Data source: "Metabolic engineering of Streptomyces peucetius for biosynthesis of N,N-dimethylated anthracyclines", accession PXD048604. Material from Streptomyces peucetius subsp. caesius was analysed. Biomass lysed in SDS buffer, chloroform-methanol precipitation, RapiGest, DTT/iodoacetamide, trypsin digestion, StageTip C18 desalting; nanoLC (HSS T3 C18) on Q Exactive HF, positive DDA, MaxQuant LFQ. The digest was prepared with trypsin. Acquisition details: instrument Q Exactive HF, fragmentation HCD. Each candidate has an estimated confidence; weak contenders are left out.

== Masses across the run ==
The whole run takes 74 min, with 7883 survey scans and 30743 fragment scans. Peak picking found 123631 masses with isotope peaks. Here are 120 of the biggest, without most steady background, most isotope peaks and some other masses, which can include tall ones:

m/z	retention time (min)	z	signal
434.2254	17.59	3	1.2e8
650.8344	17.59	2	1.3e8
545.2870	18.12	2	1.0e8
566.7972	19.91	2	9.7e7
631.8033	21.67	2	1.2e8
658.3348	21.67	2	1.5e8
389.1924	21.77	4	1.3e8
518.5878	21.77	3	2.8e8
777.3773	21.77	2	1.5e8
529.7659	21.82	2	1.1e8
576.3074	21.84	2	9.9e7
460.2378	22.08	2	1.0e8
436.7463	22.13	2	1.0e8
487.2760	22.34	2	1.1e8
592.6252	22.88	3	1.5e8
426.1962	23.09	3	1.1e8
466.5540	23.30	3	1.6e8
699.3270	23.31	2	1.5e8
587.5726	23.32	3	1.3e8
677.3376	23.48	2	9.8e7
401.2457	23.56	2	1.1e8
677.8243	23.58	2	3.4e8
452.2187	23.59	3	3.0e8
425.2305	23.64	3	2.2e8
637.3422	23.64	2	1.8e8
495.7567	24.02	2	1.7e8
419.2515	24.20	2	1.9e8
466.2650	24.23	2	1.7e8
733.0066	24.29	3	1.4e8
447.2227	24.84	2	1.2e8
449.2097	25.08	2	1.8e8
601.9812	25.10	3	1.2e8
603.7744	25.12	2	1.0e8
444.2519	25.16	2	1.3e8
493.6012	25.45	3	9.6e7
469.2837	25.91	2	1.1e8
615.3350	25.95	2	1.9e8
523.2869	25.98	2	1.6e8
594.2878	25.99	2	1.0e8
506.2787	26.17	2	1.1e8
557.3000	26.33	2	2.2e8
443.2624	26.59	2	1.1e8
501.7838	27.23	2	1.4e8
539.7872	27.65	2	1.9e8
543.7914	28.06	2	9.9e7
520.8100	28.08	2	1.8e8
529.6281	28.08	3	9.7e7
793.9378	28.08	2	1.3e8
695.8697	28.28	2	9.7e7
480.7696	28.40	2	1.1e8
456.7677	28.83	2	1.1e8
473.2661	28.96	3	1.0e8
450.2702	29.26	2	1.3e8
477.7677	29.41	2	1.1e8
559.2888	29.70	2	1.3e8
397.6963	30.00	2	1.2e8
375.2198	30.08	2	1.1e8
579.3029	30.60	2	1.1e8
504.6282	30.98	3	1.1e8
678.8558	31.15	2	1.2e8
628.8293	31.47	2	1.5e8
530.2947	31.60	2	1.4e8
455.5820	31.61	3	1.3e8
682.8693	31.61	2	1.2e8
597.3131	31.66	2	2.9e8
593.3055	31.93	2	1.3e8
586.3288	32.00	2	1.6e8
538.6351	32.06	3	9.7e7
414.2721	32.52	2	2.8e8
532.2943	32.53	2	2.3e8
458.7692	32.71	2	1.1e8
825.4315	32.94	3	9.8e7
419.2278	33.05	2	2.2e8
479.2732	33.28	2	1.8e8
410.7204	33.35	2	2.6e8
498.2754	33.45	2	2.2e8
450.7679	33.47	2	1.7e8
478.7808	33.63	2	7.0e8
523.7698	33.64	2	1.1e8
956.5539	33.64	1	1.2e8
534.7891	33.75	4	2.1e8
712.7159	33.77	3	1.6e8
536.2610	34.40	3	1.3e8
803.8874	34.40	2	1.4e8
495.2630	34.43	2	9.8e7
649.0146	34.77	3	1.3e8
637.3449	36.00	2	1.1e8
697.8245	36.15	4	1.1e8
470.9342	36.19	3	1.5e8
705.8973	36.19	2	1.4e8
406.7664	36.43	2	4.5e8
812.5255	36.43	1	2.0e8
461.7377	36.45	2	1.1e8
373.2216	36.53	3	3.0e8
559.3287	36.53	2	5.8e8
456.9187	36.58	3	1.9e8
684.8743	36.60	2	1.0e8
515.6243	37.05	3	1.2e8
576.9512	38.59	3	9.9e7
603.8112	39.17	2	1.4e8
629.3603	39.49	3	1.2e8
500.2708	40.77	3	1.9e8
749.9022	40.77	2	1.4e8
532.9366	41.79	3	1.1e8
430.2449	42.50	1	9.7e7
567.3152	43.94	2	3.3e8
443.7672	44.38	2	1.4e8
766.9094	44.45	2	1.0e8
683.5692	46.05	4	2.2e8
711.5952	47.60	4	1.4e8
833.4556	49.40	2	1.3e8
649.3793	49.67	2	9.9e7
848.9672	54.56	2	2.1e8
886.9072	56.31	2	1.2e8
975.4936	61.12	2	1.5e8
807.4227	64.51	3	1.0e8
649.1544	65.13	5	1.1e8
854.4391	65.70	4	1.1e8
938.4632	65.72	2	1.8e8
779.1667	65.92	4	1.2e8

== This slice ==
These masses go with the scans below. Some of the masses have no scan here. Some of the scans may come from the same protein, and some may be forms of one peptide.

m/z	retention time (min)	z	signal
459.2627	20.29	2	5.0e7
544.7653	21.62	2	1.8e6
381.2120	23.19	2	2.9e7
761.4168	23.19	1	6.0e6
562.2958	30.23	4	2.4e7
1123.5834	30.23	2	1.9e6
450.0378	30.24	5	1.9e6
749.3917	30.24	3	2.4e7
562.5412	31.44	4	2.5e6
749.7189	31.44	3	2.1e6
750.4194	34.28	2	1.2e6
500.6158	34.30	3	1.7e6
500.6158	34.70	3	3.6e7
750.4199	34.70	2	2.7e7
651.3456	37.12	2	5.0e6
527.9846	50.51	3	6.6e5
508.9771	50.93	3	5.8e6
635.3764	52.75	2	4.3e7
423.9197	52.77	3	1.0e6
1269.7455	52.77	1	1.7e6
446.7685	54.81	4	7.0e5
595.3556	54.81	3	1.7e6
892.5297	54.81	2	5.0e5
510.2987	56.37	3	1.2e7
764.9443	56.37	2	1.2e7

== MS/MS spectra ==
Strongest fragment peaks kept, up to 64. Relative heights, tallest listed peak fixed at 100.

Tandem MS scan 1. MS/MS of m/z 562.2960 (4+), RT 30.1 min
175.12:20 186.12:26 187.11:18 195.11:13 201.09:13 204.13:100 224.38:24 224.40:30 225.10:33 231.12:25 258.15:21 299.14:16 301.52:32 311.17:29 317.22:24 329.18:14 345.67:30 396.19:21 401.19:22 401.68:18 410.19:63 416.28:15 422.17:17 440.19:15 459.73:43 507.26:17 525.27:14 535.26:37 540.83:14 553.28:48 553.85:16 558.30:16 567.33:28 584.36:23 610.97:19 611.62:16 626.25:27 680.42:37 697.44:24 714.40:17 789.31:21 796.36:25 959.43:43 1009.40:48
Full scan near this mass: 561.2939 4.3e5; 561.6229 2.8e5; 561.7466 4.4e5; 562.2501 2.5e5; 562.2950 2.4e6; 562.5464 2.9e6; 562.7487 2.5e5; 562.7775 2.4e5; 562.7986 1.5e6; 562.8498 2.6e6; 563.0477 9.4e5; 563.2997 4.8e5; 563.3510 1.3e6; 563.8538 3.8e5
What it could be:
- HSGASLHEVIKQGQENDVIGK | 90%
Source protein: Integration host factor (OGH68_06040, A0ABY6I266)
Assignments:
204.13  y2
410.19  b8++
553.28  b6
459.73  b9++
535.26  b6-H2O
225.10  b2
345.67  b7++
186.12  y2-H2O
317.22  y3
401.19  b8-H2O++
610.97  b17+++
187.11  y2-NH3
714.40  y13++
507.26  b10-H2O++
422.17  b5-H2O
416.28  y4
440.19  b5
329.18  internal GASL

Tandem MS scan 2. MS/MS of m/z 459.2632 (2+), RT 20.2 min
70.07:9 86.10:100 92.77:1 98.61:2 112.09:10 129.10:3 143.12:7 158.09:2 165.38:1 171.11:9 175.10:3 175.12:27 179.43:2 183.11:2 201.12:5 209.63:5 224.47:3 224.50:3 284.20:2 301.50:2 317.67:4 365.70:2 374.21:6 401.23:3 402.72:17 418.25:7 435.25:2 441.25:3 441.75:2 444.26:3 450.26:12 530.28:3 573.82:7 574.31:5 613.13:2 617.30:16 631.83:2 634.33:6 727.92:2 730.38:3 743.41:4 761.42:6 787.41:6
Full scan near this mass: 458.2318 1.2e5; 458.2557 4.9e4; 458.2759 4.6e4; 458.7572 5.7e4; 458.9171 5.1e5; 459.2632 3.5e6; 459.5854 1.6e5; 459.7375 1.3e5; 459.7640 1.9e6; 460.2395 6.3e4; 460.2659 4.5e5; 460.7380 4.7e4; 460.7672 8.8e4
What it could be:
- LGISESRR | 75%
- other | 25%
Source protein: Integration host factor (OGH68_06040, A0ABY6I266), if the peptide is right
Assignments:
86.10  immonium L/I
175.12  y1
402.72  y7++
617.30  y5-NH3
450.26  prec-H2O++
112.09  immonium R-NH3
171.11  b2
143.12  a2
418.25  y3
634.33  y5
787.41  y7-NH3
374.21  y6++
201.12  internal IS
317.67  y5++
743.41  b7
401.23  y3-NH3
730.38  y6-NH3
365.70  y6-NH3++
183.11  internal IS-H2O
158.09  y1-NH3
284.20  b3

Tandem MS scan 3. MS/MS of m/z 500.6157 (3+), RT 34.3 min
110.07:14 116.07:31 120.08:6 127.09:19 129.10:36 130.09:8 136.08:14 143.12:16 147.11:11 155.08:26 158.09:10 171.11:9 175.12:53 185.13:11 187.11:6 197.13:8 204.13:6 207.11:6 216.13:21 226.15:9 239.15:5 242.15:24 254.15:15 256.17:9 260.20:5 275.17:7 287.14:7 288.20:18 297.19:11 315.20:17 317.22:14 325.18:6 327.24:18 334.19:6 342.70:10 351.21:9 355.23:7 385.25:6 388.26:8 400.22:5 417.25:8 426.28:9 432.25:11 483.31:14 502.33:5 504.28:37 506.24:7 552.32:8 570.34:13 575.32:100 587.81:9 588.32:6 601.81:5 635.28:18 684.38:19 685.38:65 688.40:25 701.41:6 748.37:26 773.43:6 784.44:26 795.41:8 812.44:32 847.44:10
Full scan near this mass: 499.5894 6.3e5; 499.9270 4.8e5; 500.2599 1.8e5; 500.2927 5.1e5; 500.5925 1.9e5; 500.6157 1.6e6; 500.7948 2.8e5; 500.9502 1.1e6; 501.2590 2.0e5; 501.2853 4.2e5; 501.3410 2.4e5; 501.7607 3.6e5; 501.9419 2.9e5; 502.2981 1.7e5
What it could be:
- VRGLGSNQIASLER | 99%
Source protein: Integration host factor (OGH68_06040, A0ABY6I266)
Assignments:
575.32  y5
175.12  y1
504.28  y4
812.44  b8
784.44  a8
688.40  y6
684.38  b7
483.31  b5
570.34  b6
342.70  b7++
158.09  y1-NH3
426.28  b4
795.41  b8-NH3
552.32  b6-H2O
417.25  y3
287.14  y2-NH3
120.08  b2-NH3++
400.22  y3-NH3
239.15  b2-NH3

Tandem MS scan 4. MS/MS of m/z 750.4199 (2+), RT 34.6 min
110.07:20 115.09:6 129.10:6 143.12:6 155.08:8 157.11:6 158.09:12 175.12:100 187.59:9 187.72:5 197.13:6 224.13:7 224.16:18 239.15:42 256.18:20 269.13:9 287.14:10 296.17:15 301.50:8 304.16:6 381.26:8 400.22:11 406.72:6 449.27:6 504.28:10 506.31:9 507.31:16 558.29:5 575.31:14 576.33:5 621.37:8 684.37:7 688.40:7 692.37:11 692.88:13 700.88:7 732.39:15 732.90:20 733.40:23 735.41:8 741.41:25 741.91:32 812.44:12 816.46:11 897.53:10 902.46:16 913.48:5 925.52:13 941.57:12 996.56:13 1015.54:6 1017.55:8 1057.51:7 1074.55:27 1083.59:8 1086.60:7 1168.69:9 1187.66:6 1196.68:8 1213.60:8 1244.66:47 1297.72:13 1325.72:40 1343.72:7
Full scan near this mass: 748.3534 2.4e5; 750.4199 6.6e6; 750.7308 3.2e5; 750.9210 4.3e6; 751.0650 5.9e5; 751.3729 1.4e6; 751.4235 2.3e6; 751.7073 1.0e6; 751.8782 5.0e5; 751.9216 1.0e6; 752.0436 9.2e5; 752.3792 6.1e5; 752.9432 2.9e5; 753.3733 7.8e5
The same neutral mass as scan 3, at another charge and at about the same time. The peaks in common include scan 3's b7, b8, y1, y4, y5 and y6.
What it could be:
- VRGLGSNQIASLER | 99%
Source protein: Integration host factor (OGH68_06040, A0ABY6I266)
Assignments:
175.12  y1
1244.66  y12
239.15  b2-NH3
1325.72  b13
741.91  prec-NH3++
1074.55  y10
741.41  prec-H2O++
256.18  b2
296.17  b3-NH3
575.31  y5
1297.72  a13
692.88  y13-NH3++ isotope
996.56  b10
925.52  b9
158.09  y1-NH3
812.44  b8
400.22  y3-NH3
816.46  y7
692.37  y13-NH3++
504.28  y4
287.14  y2-NH3
897.53  a9
1168.69  a12
1017.55  y9
1083.59  b11
1196.68  b12
700.88  y13++
684.37  b7
688.40  y6
157.11  y1-H2O
406.72  b8++
1187.66  y11
304.16  y2
913.48  y8-NH3
558.29  y5-NH3

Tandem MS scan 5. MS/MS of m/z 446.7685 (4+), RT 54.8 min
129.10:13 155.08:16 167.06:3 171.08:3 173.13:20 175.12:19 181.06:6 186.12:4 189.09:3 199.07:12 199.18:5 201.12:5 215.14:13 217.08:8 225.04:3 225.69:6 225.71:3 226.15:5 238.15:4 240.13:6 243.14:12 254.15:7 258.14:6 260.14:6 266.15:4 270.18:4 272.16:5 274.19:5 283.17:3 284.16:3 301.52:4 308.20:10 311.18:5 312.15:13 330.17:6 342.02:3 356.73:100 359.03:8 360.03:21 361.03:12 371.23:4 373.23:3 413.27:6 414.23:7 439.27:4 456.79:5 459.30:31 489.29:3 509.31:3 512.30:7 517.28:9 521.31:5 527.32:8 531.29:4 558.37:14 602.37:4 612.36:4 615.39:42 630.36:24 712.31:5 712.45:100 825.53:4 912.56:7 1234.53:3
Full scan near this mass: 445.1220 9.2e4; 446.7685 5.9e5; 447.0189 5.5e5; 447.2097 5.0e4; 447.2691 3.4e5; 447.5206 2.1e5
What it could be:
- MKVSALLESLPGVGKVR | 99%
Source protein: Integration host factor (OGH68_06040, A0ABY6I266)
Assignments:
712.45  y7
356.73  y7++
615.39  y6
459.30  y4
630.36  b6
173.13  internal SL-CO
175.12  y1
155.08  internal PG
558.37  y5
312.15  internal LES-H2O
215.14  internal LE-CO
243.14  internal LE
199.07  internal ES-H2O
308.20  y6++
517.28  b5
217.08  internal ES
912.56  y9
512.30  y10-H2O++
254.15  internal PGV
413.27  y8++
240.13  internal VSA-H2O
258.14  internal VSA
330.17  internal LES
260.14  b2
274.19  y2
201.12  internal SL
521.31  y10++
272.16  internal SAL
456.79  y9++
439.27  internal PGVGK
371.23  internal VSAL
602.37  a6
186.12  internal GK
238.15  y7+++
825.53  y8
612.36  b6-H2O
189.09  internal ES-CO

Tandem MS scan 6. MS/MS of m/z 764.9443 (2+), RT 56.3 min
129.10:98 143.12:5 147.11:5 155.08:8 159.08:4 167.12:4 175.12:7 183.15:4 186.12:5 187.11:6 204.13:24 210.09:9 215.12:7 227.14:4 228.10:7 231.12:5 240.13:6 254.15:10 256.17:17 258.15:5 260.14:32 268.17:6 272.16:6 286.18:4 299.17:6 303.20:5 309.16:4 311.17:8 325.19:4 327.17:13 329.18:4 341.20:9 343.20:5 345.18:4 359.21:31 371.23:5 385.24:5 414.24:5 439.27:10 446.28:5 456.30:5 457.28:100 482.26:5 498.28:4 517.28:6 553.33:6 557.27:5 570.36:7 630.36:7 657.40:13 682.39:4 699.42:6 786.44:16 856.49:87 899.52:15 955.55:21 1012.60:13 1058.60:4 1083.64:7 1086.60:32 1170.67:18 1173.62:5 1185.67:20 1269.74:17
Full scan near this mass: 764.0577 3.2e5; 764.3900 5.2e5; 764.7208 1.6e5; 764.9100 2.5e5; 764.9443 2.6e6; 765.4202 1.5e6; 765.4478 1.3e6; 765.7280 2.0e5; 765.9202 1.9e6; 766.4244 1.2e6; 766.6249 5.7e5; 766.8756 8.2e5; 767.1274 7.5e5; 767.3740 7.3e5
Compared with scan 5, this peptide measures about 255.17 Da lighter. The peaks in common include that scan's b2, b5 and b6. Moved by the same mass: that scan's y4 to 204.13 (y2 here), y5 to 303.20 (y3 here), y7 to 457.28 (y5 here), y8 to 570.36 (y6 here), y9 to 657.40 (y7 here).
What it could be:
- MKVSALLESLPGVGK | 99%
Source protein: Integration host factor (OGH68_06040, A0ABY6I266)
Assignments:
457.28  y5
129.10  y1-H2O
260.14  b2
359.21  b3
204.13  y2
1170.67  y12
1269.74  y13
786.44  y8
899.52  y9
1012.60  y10
657.40  y7
254.15  internal PGV
341.20  b3-H2O
155.08  internal PG
311.17  internal PGVG
630.36  b6
1083.64  y11
570.36  y6
272.16  internal SAL
517.28  b5
187.11  y2-NH3
240.13  internal VSA-H2O
268.17  internal LPG
699.42  y14++
553.33  y6-NH3
258.15  internal VSA
186.12  y2-H2O
147.11  y1
343.20  y4-NH3
303.20  y3
371.23  internal VSAL
286.18  y3-NH3
Likely interfering peptide: GTSVVMVPLAEAVTR, 2+, precursor 765.43. Ions: b2 159.08, y1 175.12, b4 345.18, y4 446.28, y8 856.49, y9 955.55, y10 1086.60, y11 1185.67

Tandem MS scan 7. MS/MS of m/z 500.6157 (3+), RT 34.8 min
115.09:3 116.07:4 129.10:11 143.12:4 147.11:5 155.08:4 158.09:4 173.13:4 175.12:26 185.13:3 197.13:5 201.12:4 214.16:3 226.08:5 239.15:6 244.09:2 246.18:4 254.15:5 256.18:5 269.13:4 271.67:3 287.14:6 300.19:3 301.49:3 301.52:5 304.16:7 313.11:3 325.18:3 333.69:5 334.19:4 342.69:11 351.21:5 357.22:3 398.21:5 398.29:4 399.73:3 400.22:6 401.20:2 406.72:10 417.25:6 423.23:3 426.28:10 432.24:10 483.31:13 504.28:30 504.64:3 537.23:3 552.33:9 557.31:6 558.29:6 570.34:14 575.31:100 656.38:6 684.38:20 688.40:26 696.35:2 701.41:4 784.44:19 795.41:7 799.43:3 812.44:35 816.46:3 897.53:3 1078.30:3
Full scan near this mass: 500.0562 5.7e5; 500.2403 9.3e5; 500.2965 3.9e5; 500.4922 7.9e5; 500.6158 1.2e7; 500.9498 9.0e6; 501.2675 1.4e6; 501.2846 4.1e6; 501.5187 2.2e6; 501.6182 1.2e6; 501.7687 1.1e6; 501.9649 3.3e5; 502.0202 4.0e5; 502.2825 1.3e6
The same precursor as scan 3. The peaks in common include that scan's b7, b7++, b8, y1, y3, y4, y5 and y6.
What it could be:
- VRGLGSNQIASLER | 99%
Source protein: Integration host factor (OGH68_06040, A0ABY6I266)
Assignments:
575.31  y5
812.44  b8
504.28  y4
175.12  y1
688.40  y6
684.38  b7
784.44  a8
570.34  b6
483.31  b5
342.69  b7++
406.72  b8++
426.28  b4
552.33  b6-H2O
795.41  b8-NH3
304.16  y2
287.14  y2-NH3
417.25  y3
400.22  y3-NH3
557.31  y5-H2O
558.29  y5-NH3
239.15  b2-NH3
656.38  a7
398.21  b8-NH3++
256.18  b2
333.69  b7-H2O++
158.09  y1-NH3
201.12  internal SL
173.13  internal SL-CO
398.29  a4
185.13  internal IA
399.73  y7-H2O++
816.46  y7
799.43  y7-NH3
401.20  internal ASLE

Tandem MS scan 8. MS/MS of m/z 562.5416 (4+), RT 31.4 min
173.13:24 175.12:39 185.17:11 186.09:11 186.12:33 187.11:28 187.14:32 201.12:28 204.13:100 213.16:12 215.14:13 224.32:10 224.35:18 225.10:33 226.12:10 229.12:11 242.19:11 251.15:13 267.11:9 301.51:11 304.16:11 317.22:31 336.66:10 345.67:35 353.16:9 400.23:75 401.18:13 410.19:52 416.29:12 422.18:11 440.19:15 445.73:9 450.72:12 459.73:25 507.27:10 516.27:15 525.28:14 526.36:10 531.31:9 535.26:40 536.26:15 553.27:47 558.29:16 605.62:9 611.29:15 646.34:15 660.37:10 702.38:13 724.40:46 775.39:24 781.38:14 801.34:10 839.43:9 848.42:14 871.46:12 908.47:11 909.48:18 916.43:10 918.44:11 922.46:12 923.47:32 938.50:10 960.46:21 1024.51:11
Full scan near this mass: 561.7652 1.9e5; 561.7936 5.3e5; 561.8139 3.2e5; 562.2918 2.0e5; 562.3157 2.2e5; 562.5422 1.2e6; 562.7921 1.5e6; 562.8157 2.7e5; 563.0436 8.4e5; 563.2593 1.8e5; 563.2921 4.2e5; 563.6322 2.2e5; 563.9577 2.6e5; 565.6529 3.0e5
Against scan 1, this peptide measures about 0.98 Da heavier. Shared peaks include that scan's b5, b6, b7++, b8++, b9++, y2, y3 and y4. Shifted by that mass, divided by the ion's charge: that scan's b17+++ to 611.29.
What it could be:
- HSGASLHEVIKQGQEN[+0.9840]DVIGK | 98%
Source protein: Integration host factor (OGH68_06040, A0ABY6I266)
Assignments:
204.13  y2
410.19  b8++
553.27  b6
535.26  b6-H2O
345.67  b7++
186.12  y2-H2O
225.10  b2
317.22  y3
187.11  y2-NH3
201.12  internal SL
459.73  b9++
775.39  y7
173.13  internal SL-CO
960.46  y9
558.29  prec-NH3++++
516.27  b10++
440.19  b5
646.34  y6
611.29  b17+++
536.26  y10-NH3++
525.28  a6
401.18  b8-H2O++
251.15  internal LH
213.16  internal VI
416.29  y4
450.72  b9-H2O++
229.12  internal EV
422.18  b5-H2O
186.09  internal QG
185.17  internal VI-CO
918.44  b9
242.19  internal IK
336.66  b7-H2O++
916.43  b17++
507.27  b10-H2O++
531.31  y5
267.11  internal HE
353.16  b4
839.43  y15-NH3++

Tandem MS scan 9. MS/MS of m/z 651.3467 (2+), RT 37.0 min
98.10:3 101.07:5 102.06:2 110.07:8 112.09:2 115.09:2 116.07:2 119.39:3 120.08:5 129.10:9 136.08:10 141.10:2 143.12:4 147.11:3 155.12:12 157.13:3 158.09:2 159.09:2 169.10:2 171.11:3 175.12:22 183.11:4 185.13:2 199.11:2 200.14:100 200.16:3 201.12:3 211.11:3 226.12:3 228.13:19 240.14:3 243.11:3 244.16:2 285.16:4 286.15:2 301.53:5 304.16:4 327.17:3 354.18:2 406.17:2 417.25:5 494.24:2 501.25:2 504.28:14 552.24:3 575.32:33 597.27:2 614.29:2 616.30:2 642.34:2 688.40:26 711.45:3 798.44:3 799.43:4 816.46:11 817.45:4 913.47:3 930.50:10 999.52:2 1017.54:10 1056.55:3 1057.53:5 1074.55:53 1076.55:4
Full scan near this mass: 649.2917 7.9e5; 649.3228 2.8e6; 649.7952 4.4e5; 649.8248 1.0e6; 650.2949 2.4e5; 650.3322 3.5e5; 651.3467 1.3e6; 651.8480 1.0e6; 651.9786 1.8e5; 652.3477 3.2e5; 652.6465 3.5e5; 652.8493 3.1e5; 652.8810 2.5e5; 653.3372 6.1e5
What it could be:
- [+57.0215]-GLGSNQIASLER | 45%
- other | 55%
Source protein: Integration host factor (OGH68_06040, A0ABY6I266), if the peptide is right
Assignments:
200.14  a2
1074.55  y10
575.32  y5
688.40  y6
175.12  y1
228.13  b2
504.28  y4
816.46  y7
930.50  y8
1017.54  y9
417.25  y3
1057.53  y10-NH3
101.07  immonium Q
304.16  y2
799.43  y7-NH3
183.11  internal SL-H2O
285.16  b3
143.12  internal LG-CO
913.47  y8-NH3
243.11  internal NQ
1056.55  y10-H2O
171.11  internal LG
157.13  internal IA-CO
201.12  internal SL
158.09  y1-NH3
614.29  b6
102.06  immonium E
597.27  b6-NH3
112.09  immonium R-NH3
185.13  internal IA
354.18  b4-H2O
999.52  y9-H2O
286.15  y2-H2O
642.34  prec-H2O++

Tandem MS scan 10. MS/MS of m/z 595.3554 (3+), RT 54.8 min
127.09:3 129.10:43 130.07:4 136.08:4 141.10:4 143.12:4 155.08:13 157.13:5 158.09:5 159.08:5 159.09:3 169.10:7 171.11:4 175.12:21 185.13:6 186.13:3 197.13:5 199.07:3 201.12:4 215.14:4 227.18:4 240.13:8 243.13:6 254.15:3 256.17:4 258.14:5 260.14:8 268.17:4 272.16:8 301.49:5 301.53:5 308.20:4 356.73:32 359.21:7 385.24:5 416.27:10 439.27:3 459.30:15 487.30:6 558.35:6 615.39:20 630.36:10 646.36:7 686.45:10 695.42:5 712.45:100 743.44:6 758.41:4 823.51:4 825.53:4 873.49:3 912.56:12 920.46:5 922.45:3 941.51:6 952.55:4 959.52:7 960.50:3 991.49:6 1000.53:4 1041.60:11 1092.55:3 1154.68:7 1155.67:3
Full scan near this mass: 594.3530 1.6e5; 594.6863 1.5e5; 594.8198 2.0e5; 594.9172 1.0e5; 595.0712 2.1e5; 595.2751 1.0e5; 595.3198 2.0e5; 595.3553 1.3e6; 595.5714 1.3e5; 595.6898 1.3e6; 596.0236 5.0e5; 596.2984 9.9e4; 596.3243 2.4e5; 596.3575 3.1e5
The same neutral mass as scan 5, at another charge and at about the same time. Shared peaks include scan 5's y1, y4, y6, y6++, y7, y7++, y8 and y9.
What it could be:
- MKVSALLESLPGVGKVR | 99%
Source protein: Integration host factor (OGH68_06040, A0ABY6I266)
Assignments:
712.45  y7
356.73  y7++
175.12  y1
615.39  y6
459.30  y4
155.08  internal PG
912.56  y9
1041.60  y10
630.36  b6
260.14  b2
240.13  internal VSA-H2O
272.16  internal SAL
959.52  b9
359.21  b3
1154.68  y11
243.13  internal LE
941.51  b9-H2O
185.13  internal AL
743.44  b7
157.13  internal AL-CO
258.14  internal VSA
158.09  y1-NH3
695.42  y7-NH3
385.24  internal SALL
159.08  internal SA
268.17  internal LPG
201.12  internal SL
227.18  internal LL
215.14  internal LE-CO
308.20  y6++
825.53  y8
254.15  internal PGV
127.09  internal PG-CO

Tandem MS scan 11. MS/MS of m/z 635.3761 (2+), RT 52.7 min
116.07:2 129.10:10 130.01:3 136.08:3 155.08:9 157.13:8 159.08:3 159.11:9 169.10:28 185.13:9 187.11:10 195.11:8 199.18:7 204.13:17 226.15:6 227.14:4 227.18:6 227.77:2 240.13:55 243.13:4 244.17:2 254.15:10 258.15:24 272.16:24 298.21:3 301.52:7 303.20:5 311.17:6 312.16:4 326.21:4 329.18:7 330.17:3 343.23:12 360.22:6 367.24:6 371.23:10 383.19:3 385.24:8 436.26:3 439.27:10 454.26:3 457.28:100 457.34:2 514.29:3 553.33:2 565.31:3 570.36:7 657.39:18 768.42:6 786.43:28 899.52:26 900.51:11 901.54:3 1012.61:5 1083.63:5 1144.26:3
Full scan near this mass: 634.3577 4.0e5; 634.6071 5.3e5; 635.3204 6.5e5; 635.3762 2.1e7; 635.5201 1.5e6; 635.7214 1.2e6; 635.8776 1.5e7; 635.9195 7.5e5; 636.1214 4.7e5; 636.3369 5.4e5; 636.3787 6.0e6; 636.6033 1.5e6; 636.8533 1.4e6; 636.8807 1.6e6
Compared with scan 6, the neutral mass is about 259.14 Da lighter. Recurring here: that scan's y2, y3, y5, y6, y7, y8, y9 and y10. Moved by the same mass: scan 6's b5 to 258.15 (b3 here), b6 to 371.23 (b4 here).
What it could be:
- VSALLESLPGVGK | 99%
Source protein: Integration host factor (OGH68_06040, A0ABY6I266)
Assignments:
457.28  y5
240.13  b3-H2O
786.43  y8
169.10  b2-H2O
899.52  y9
272.16  internal SAL
258.15  b3
657.39  y7
204.13  y2
343.23  a4
254.15  internal PGV
371.23  b4
187.11  b2
129.10  y1-H2O
185.13  internal AL
155.08  internal PG
159.11  a2
385.24  internal SALL
157.13  internal AL-CO
570.36  y6
199.18  internal LL-CO
768.42  y8-H2O
367.24  internal LPGV
360.22  y4
227.18  internal LL
311.17  internal PGVG
1012.61  y10
303.20  y3
243.13  internal LE
312.16  internal LES-H2O
330.17  internal LES
159.08  internal SA
298.21  internal ALL
553.33  y6-NH3

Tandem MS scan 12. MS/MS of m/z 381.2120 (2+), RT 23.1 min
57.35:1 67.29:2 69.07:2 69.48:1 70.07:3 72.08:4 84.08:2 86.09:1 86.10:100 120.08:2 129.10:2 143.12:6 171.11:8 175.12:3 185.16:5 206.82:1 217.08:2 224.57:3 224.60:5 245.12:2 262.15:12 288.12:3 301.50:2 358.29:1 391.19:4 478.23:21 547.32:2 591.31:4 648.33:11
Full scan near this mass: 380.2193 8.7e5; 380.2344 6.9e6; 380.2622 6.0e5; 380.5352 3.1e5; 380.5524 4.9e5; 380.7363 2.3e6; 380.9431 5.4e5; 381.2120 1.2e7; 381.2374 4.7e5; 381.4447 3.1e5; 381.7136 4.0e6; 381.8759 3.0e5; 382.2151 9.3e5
What it could be:
- LGISESR | 99%
Source protein: Integration host factor (OGH68_06040, A0ABY6I266)
Assignments:
86.10  immonium L/I
478.23  y4
262.15  y2
648.33  y6
171.11  b2
143.12  a2
591.31  y5
391.19  y3
175.12  y1
245.12  y2-NH3
217.08  internal SE

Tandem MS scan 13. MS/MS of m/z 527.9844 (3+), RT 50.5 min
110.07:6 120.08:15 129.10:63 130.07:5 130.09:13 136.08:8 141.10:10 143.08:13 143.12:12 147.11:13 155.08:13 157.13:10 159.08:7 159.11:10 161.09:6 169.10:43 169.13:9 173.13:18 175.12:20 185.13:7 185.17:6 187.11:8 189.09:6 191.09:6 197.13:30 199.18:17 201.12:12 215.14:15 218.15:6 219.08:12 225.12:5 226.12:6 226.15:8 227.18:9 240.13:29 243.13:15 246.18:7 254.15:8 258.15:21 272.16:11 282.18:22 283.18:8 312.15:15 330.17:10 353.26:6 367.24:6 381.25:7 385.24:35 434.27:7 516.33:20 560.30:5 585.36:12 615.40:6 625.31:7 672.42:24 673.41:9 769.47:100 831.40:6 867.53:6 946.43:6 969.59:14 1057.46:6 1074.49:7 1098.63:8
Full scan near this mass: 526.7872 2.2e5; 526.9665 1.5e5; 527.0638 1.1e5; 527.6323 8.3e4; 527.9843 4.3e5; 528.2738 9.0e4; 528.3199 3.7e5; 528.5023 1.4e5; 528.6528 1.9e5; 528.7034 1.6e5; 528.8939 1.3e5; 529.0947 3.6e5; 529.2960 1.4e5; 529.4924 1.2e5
Relative to scan 11, this peptide measures about 312.19 Da heavier. The peaks in common include that scan's b2 and b3. Shifted by that mass: that scan's y2 to 516.33 (y4 here), y3 to 615.40 (y5 here), y4 to 672.42 (y6 here), y5 to 769.47 (y7 here), y7 to 969.59 (y9 here).
What it could be:
- VSALLESLPGVGK[+57.0215]VR | 70%
- other | 30%
Source protein: Integration host factor (OGH68_06040, A0ABY6I266), if the peptide is right
Assignments:
769.47  y7
169.10  b2-H2O
385.24  y7++
240.13  b3-H2O
672.42  y6
258.15  b3
516.33  y4
175.12  y1
312.15  internal LES-H2O
969.59  y9
272.16  internal SAL
330.17  internal LES
159.11  a2
1098.63  y10
254.15  internal PGV
187.11  b2
615.40  y5
367.24  internal LPGV

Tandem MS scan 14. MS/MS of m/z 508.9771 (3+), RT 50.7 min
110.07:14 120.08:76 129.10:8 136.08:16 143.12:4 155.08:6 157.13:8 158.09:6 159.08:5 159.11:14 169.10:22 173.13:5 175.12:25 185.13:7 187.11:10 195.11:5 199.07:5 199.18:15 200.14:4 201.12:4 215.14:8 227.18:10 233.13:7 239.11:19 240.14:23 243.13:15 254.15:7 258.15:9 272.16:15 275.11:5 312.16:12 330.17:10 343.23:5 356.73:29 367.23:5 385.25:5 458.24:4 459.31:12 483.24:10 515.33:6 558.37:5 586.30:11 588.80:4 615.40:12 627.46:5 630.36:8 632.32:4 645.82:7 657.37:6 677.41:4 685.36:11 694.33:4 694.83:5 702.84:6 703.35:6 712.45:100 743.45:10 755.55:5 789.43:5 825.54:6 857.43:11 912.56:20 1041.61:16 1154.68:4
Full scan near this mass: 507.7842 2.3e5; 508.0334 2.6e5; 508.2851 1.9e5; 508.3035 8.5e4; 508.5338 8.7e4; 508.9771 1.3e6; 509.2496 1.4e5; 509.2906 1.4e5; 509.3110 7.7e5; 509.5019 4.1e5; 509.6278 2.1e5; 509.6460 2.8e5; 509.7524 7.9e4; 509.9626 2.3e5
Compared with scan 11, the neutral mass is about 255.17 Da heavier. Recurring here: scan 11's b2 and b3. Moved by the same mass: scan 11's y2 to 459.31 (y4 here), y3 to 558.37 (y5 here), y4 to 615.40 (y6 here), y5 to 712.45 (y7 here), y6 to 825.54 (y8 here).
What it could be:
- VSALLESLPGVGKVR | 99%
Source protein: Integration host factor (OGH68_06040, A0ABY6I266)
Assignments:
712.45  y7
356.73  y7++
175.12  y1
240.14  b3-H2O
169.10  b2-H2O
912.56  y9
1041.61  y10
272.16  internal SAL
243.13  internal LE
199.18  internal LL-CO
159.11  a2
312.16  internal LES-H2O
615.40  y6
459.31  y4
187.11  b2
227.18  internal LL
330.17  internal LES
258.15  b3
157.13  internal AL-CO
215.14  internal LE-CO
254.15  internal PGV
185.13  internal AL
155.08  internal PG
825.54  y8
158.09  y1-NH3
385.25  internal SALL
173.13  internal SL-CO
558.37  y5
159.08  internal SA
367.23  internal LPGV
1154.68  y11
201.12  internal SL

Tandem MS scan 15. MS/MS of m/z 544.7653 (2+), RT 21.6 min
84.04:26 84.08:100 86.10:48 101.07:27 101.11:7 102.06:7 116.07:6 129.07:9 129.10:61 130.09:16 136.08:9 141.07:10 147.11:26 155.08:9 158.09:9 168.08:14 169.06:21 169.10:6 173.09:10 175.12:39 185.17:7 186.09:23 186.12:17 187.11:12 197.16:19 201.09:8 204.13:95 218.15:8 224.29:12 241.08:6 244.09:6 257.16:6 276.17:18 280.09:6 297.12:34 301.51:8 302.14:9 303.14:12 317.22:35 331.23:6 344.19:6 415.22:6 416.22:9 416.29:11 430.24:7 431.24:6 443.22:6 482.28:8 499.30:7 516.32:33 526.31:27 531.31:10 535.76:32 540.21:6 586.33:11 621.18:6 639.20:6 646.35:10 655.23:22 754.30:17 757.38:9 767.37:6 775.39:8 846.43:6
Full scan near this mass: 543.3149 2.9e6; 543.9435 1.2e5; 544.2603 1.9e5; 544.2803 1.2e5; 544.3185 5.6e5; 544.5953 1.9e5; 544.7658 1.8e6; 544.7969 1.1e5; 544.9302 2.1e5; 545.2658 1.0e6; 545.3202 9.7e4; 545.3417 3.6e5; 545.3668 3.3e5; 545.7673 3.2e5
Against scan 8, the neutral mass is about 1158.62 Da lighter. Shared peaks include scan 8's y2, y3, y4, y5, y6 and y7.
What it could be:
- QGQEN[+0.9840]DVIGK | 98%
Source protein: Integration host factor (OGH68_06040, A0ABY6I266)
Assignments:
84.08  immonium K-NH3
204.13  y2
129.10  y1-H2O
86.10  immonium L/I
317.22  y3
297.12  b3-NH3
535.76  prec-H2O++
101.07  a1
147.11  y1
84.04  immonium E-H2O
186.09  b2
655.23  b6-H2O
169.06  b2-NH3
186.12  y2-H2O
754.30  b7-H2O
130.09  y1-NH3
168.08  b2-H2O
187.11  y2-NH3
416.29  y4
646.35  y6
531.31  y5
757.38  y7-H2O
158.09  a2
775.39  y7
102.06  immonium E
101.11  immonium K
540.21  b5-H2O
443.22  y8-H2O++

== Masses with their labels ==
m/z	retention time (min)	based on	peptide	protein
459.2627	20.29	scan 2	LGISESRR (uncertain)	Integration host factor (A0ABY6I266), if the peptide is right
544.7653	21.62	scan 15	QGQEN[+0.9840]DVIGK	Integration host factor (A0ABY6I266)
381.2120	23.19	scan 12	LGISESR	Integration host factor (A0ABY6I266)
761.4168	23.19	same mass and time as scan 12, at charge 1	LGISESR	Integration host factor (A0ABY6I266)
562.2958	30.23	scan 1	HSGASLHEVIKQGQENDVIGK	Integration host factor (A0ABY6I266)
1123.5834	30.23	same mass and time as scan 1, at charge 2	HSGASLHEVIKQGQENDVIGK	Integration host factor (A0ABY6I266)
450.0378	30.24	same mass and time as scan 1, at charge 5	HSGASLHEVIKQGQENDVIGK	Integration host factor (A0ABY6I266)
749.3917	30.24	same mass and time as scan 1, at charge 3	HSGASLHEVIKQGQENDVIGK	Integration host factor (A0ABY6I266)
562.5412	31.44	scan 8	HSGASLHEVIKQGQEN[+0.9840]DVIGK	Integration host factor (A0ABY6I266)
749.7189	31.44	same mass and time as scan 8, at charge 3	HSGASLHEVIKQGQEN[+0.9840]DVIGK	Integration host factor (A0ABY6I266)
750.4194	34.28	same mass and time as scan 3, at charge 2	VRGLGSNQIASLER	Integration host factor (A0ABY6I266)
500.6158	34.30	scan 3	VRGLGSNQIASLER	Integration host factor (A0ABY6I266)
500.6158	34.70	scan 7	VRGLGSNQIASLER	Integration host factor (A0ABY6I266)
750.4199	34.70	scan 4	VRGLGSNQIASLER	Integration host factor (A0ABY6I266)
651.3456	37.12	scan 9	[+57.0215]-GLGSNQIASLER (only a guess)	Integration host factor (A0ABY6I266), if the peptide is right
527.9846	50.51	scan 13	VSALLESLPGVGK[+57.0215]VR (uncertain)	Integration host factor (A0ABY6I266), if the peptide is right
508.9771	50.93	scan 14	VSALLESLPGVGKVR	Integration host factor (A0ABY6I266)
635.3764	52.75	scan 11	VSALLESLPGVGK	Integration host factor (A0ABY6I266)
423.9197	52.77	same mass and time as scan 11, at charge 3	VSALLESLPGVGK	Integration host factor (A0ABY6I266)
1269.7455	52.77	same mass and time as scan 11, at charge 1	VSALLESLPGVGK	Integration host factor (A0ABY6I266)
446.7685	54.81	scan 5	MKVSALLESLPGVGKVR	Integration host factor (A0ABY6I266)
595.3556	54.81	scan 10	MKVSALLESLPGVGKVR	Integration host factor (A0ABY6I266)
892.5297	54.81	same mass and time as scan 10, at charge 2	MKVSALLESLPGVGKVR	Integration host factor (A0ABY6I266)
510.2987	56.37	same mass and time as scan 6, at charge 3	MKVSALLESLPGVGK	Integration host factor (A0ABY6I266)
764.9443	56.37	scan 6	MKVSALLESLPGVGK	Integration host factor (A0ABY6I266)

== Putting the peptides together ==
- Scans 1, 3, 4, 5, 6, 7, 8, 10, 11, 12, 14 and 15: 8 peptides of Integration host factor (OGH68_06040, A0ABY6I266). These scans cover residues 34-71, 79-85 and 87-100 of its 107 residues. Scans 2, 9 and 13 may belong here too.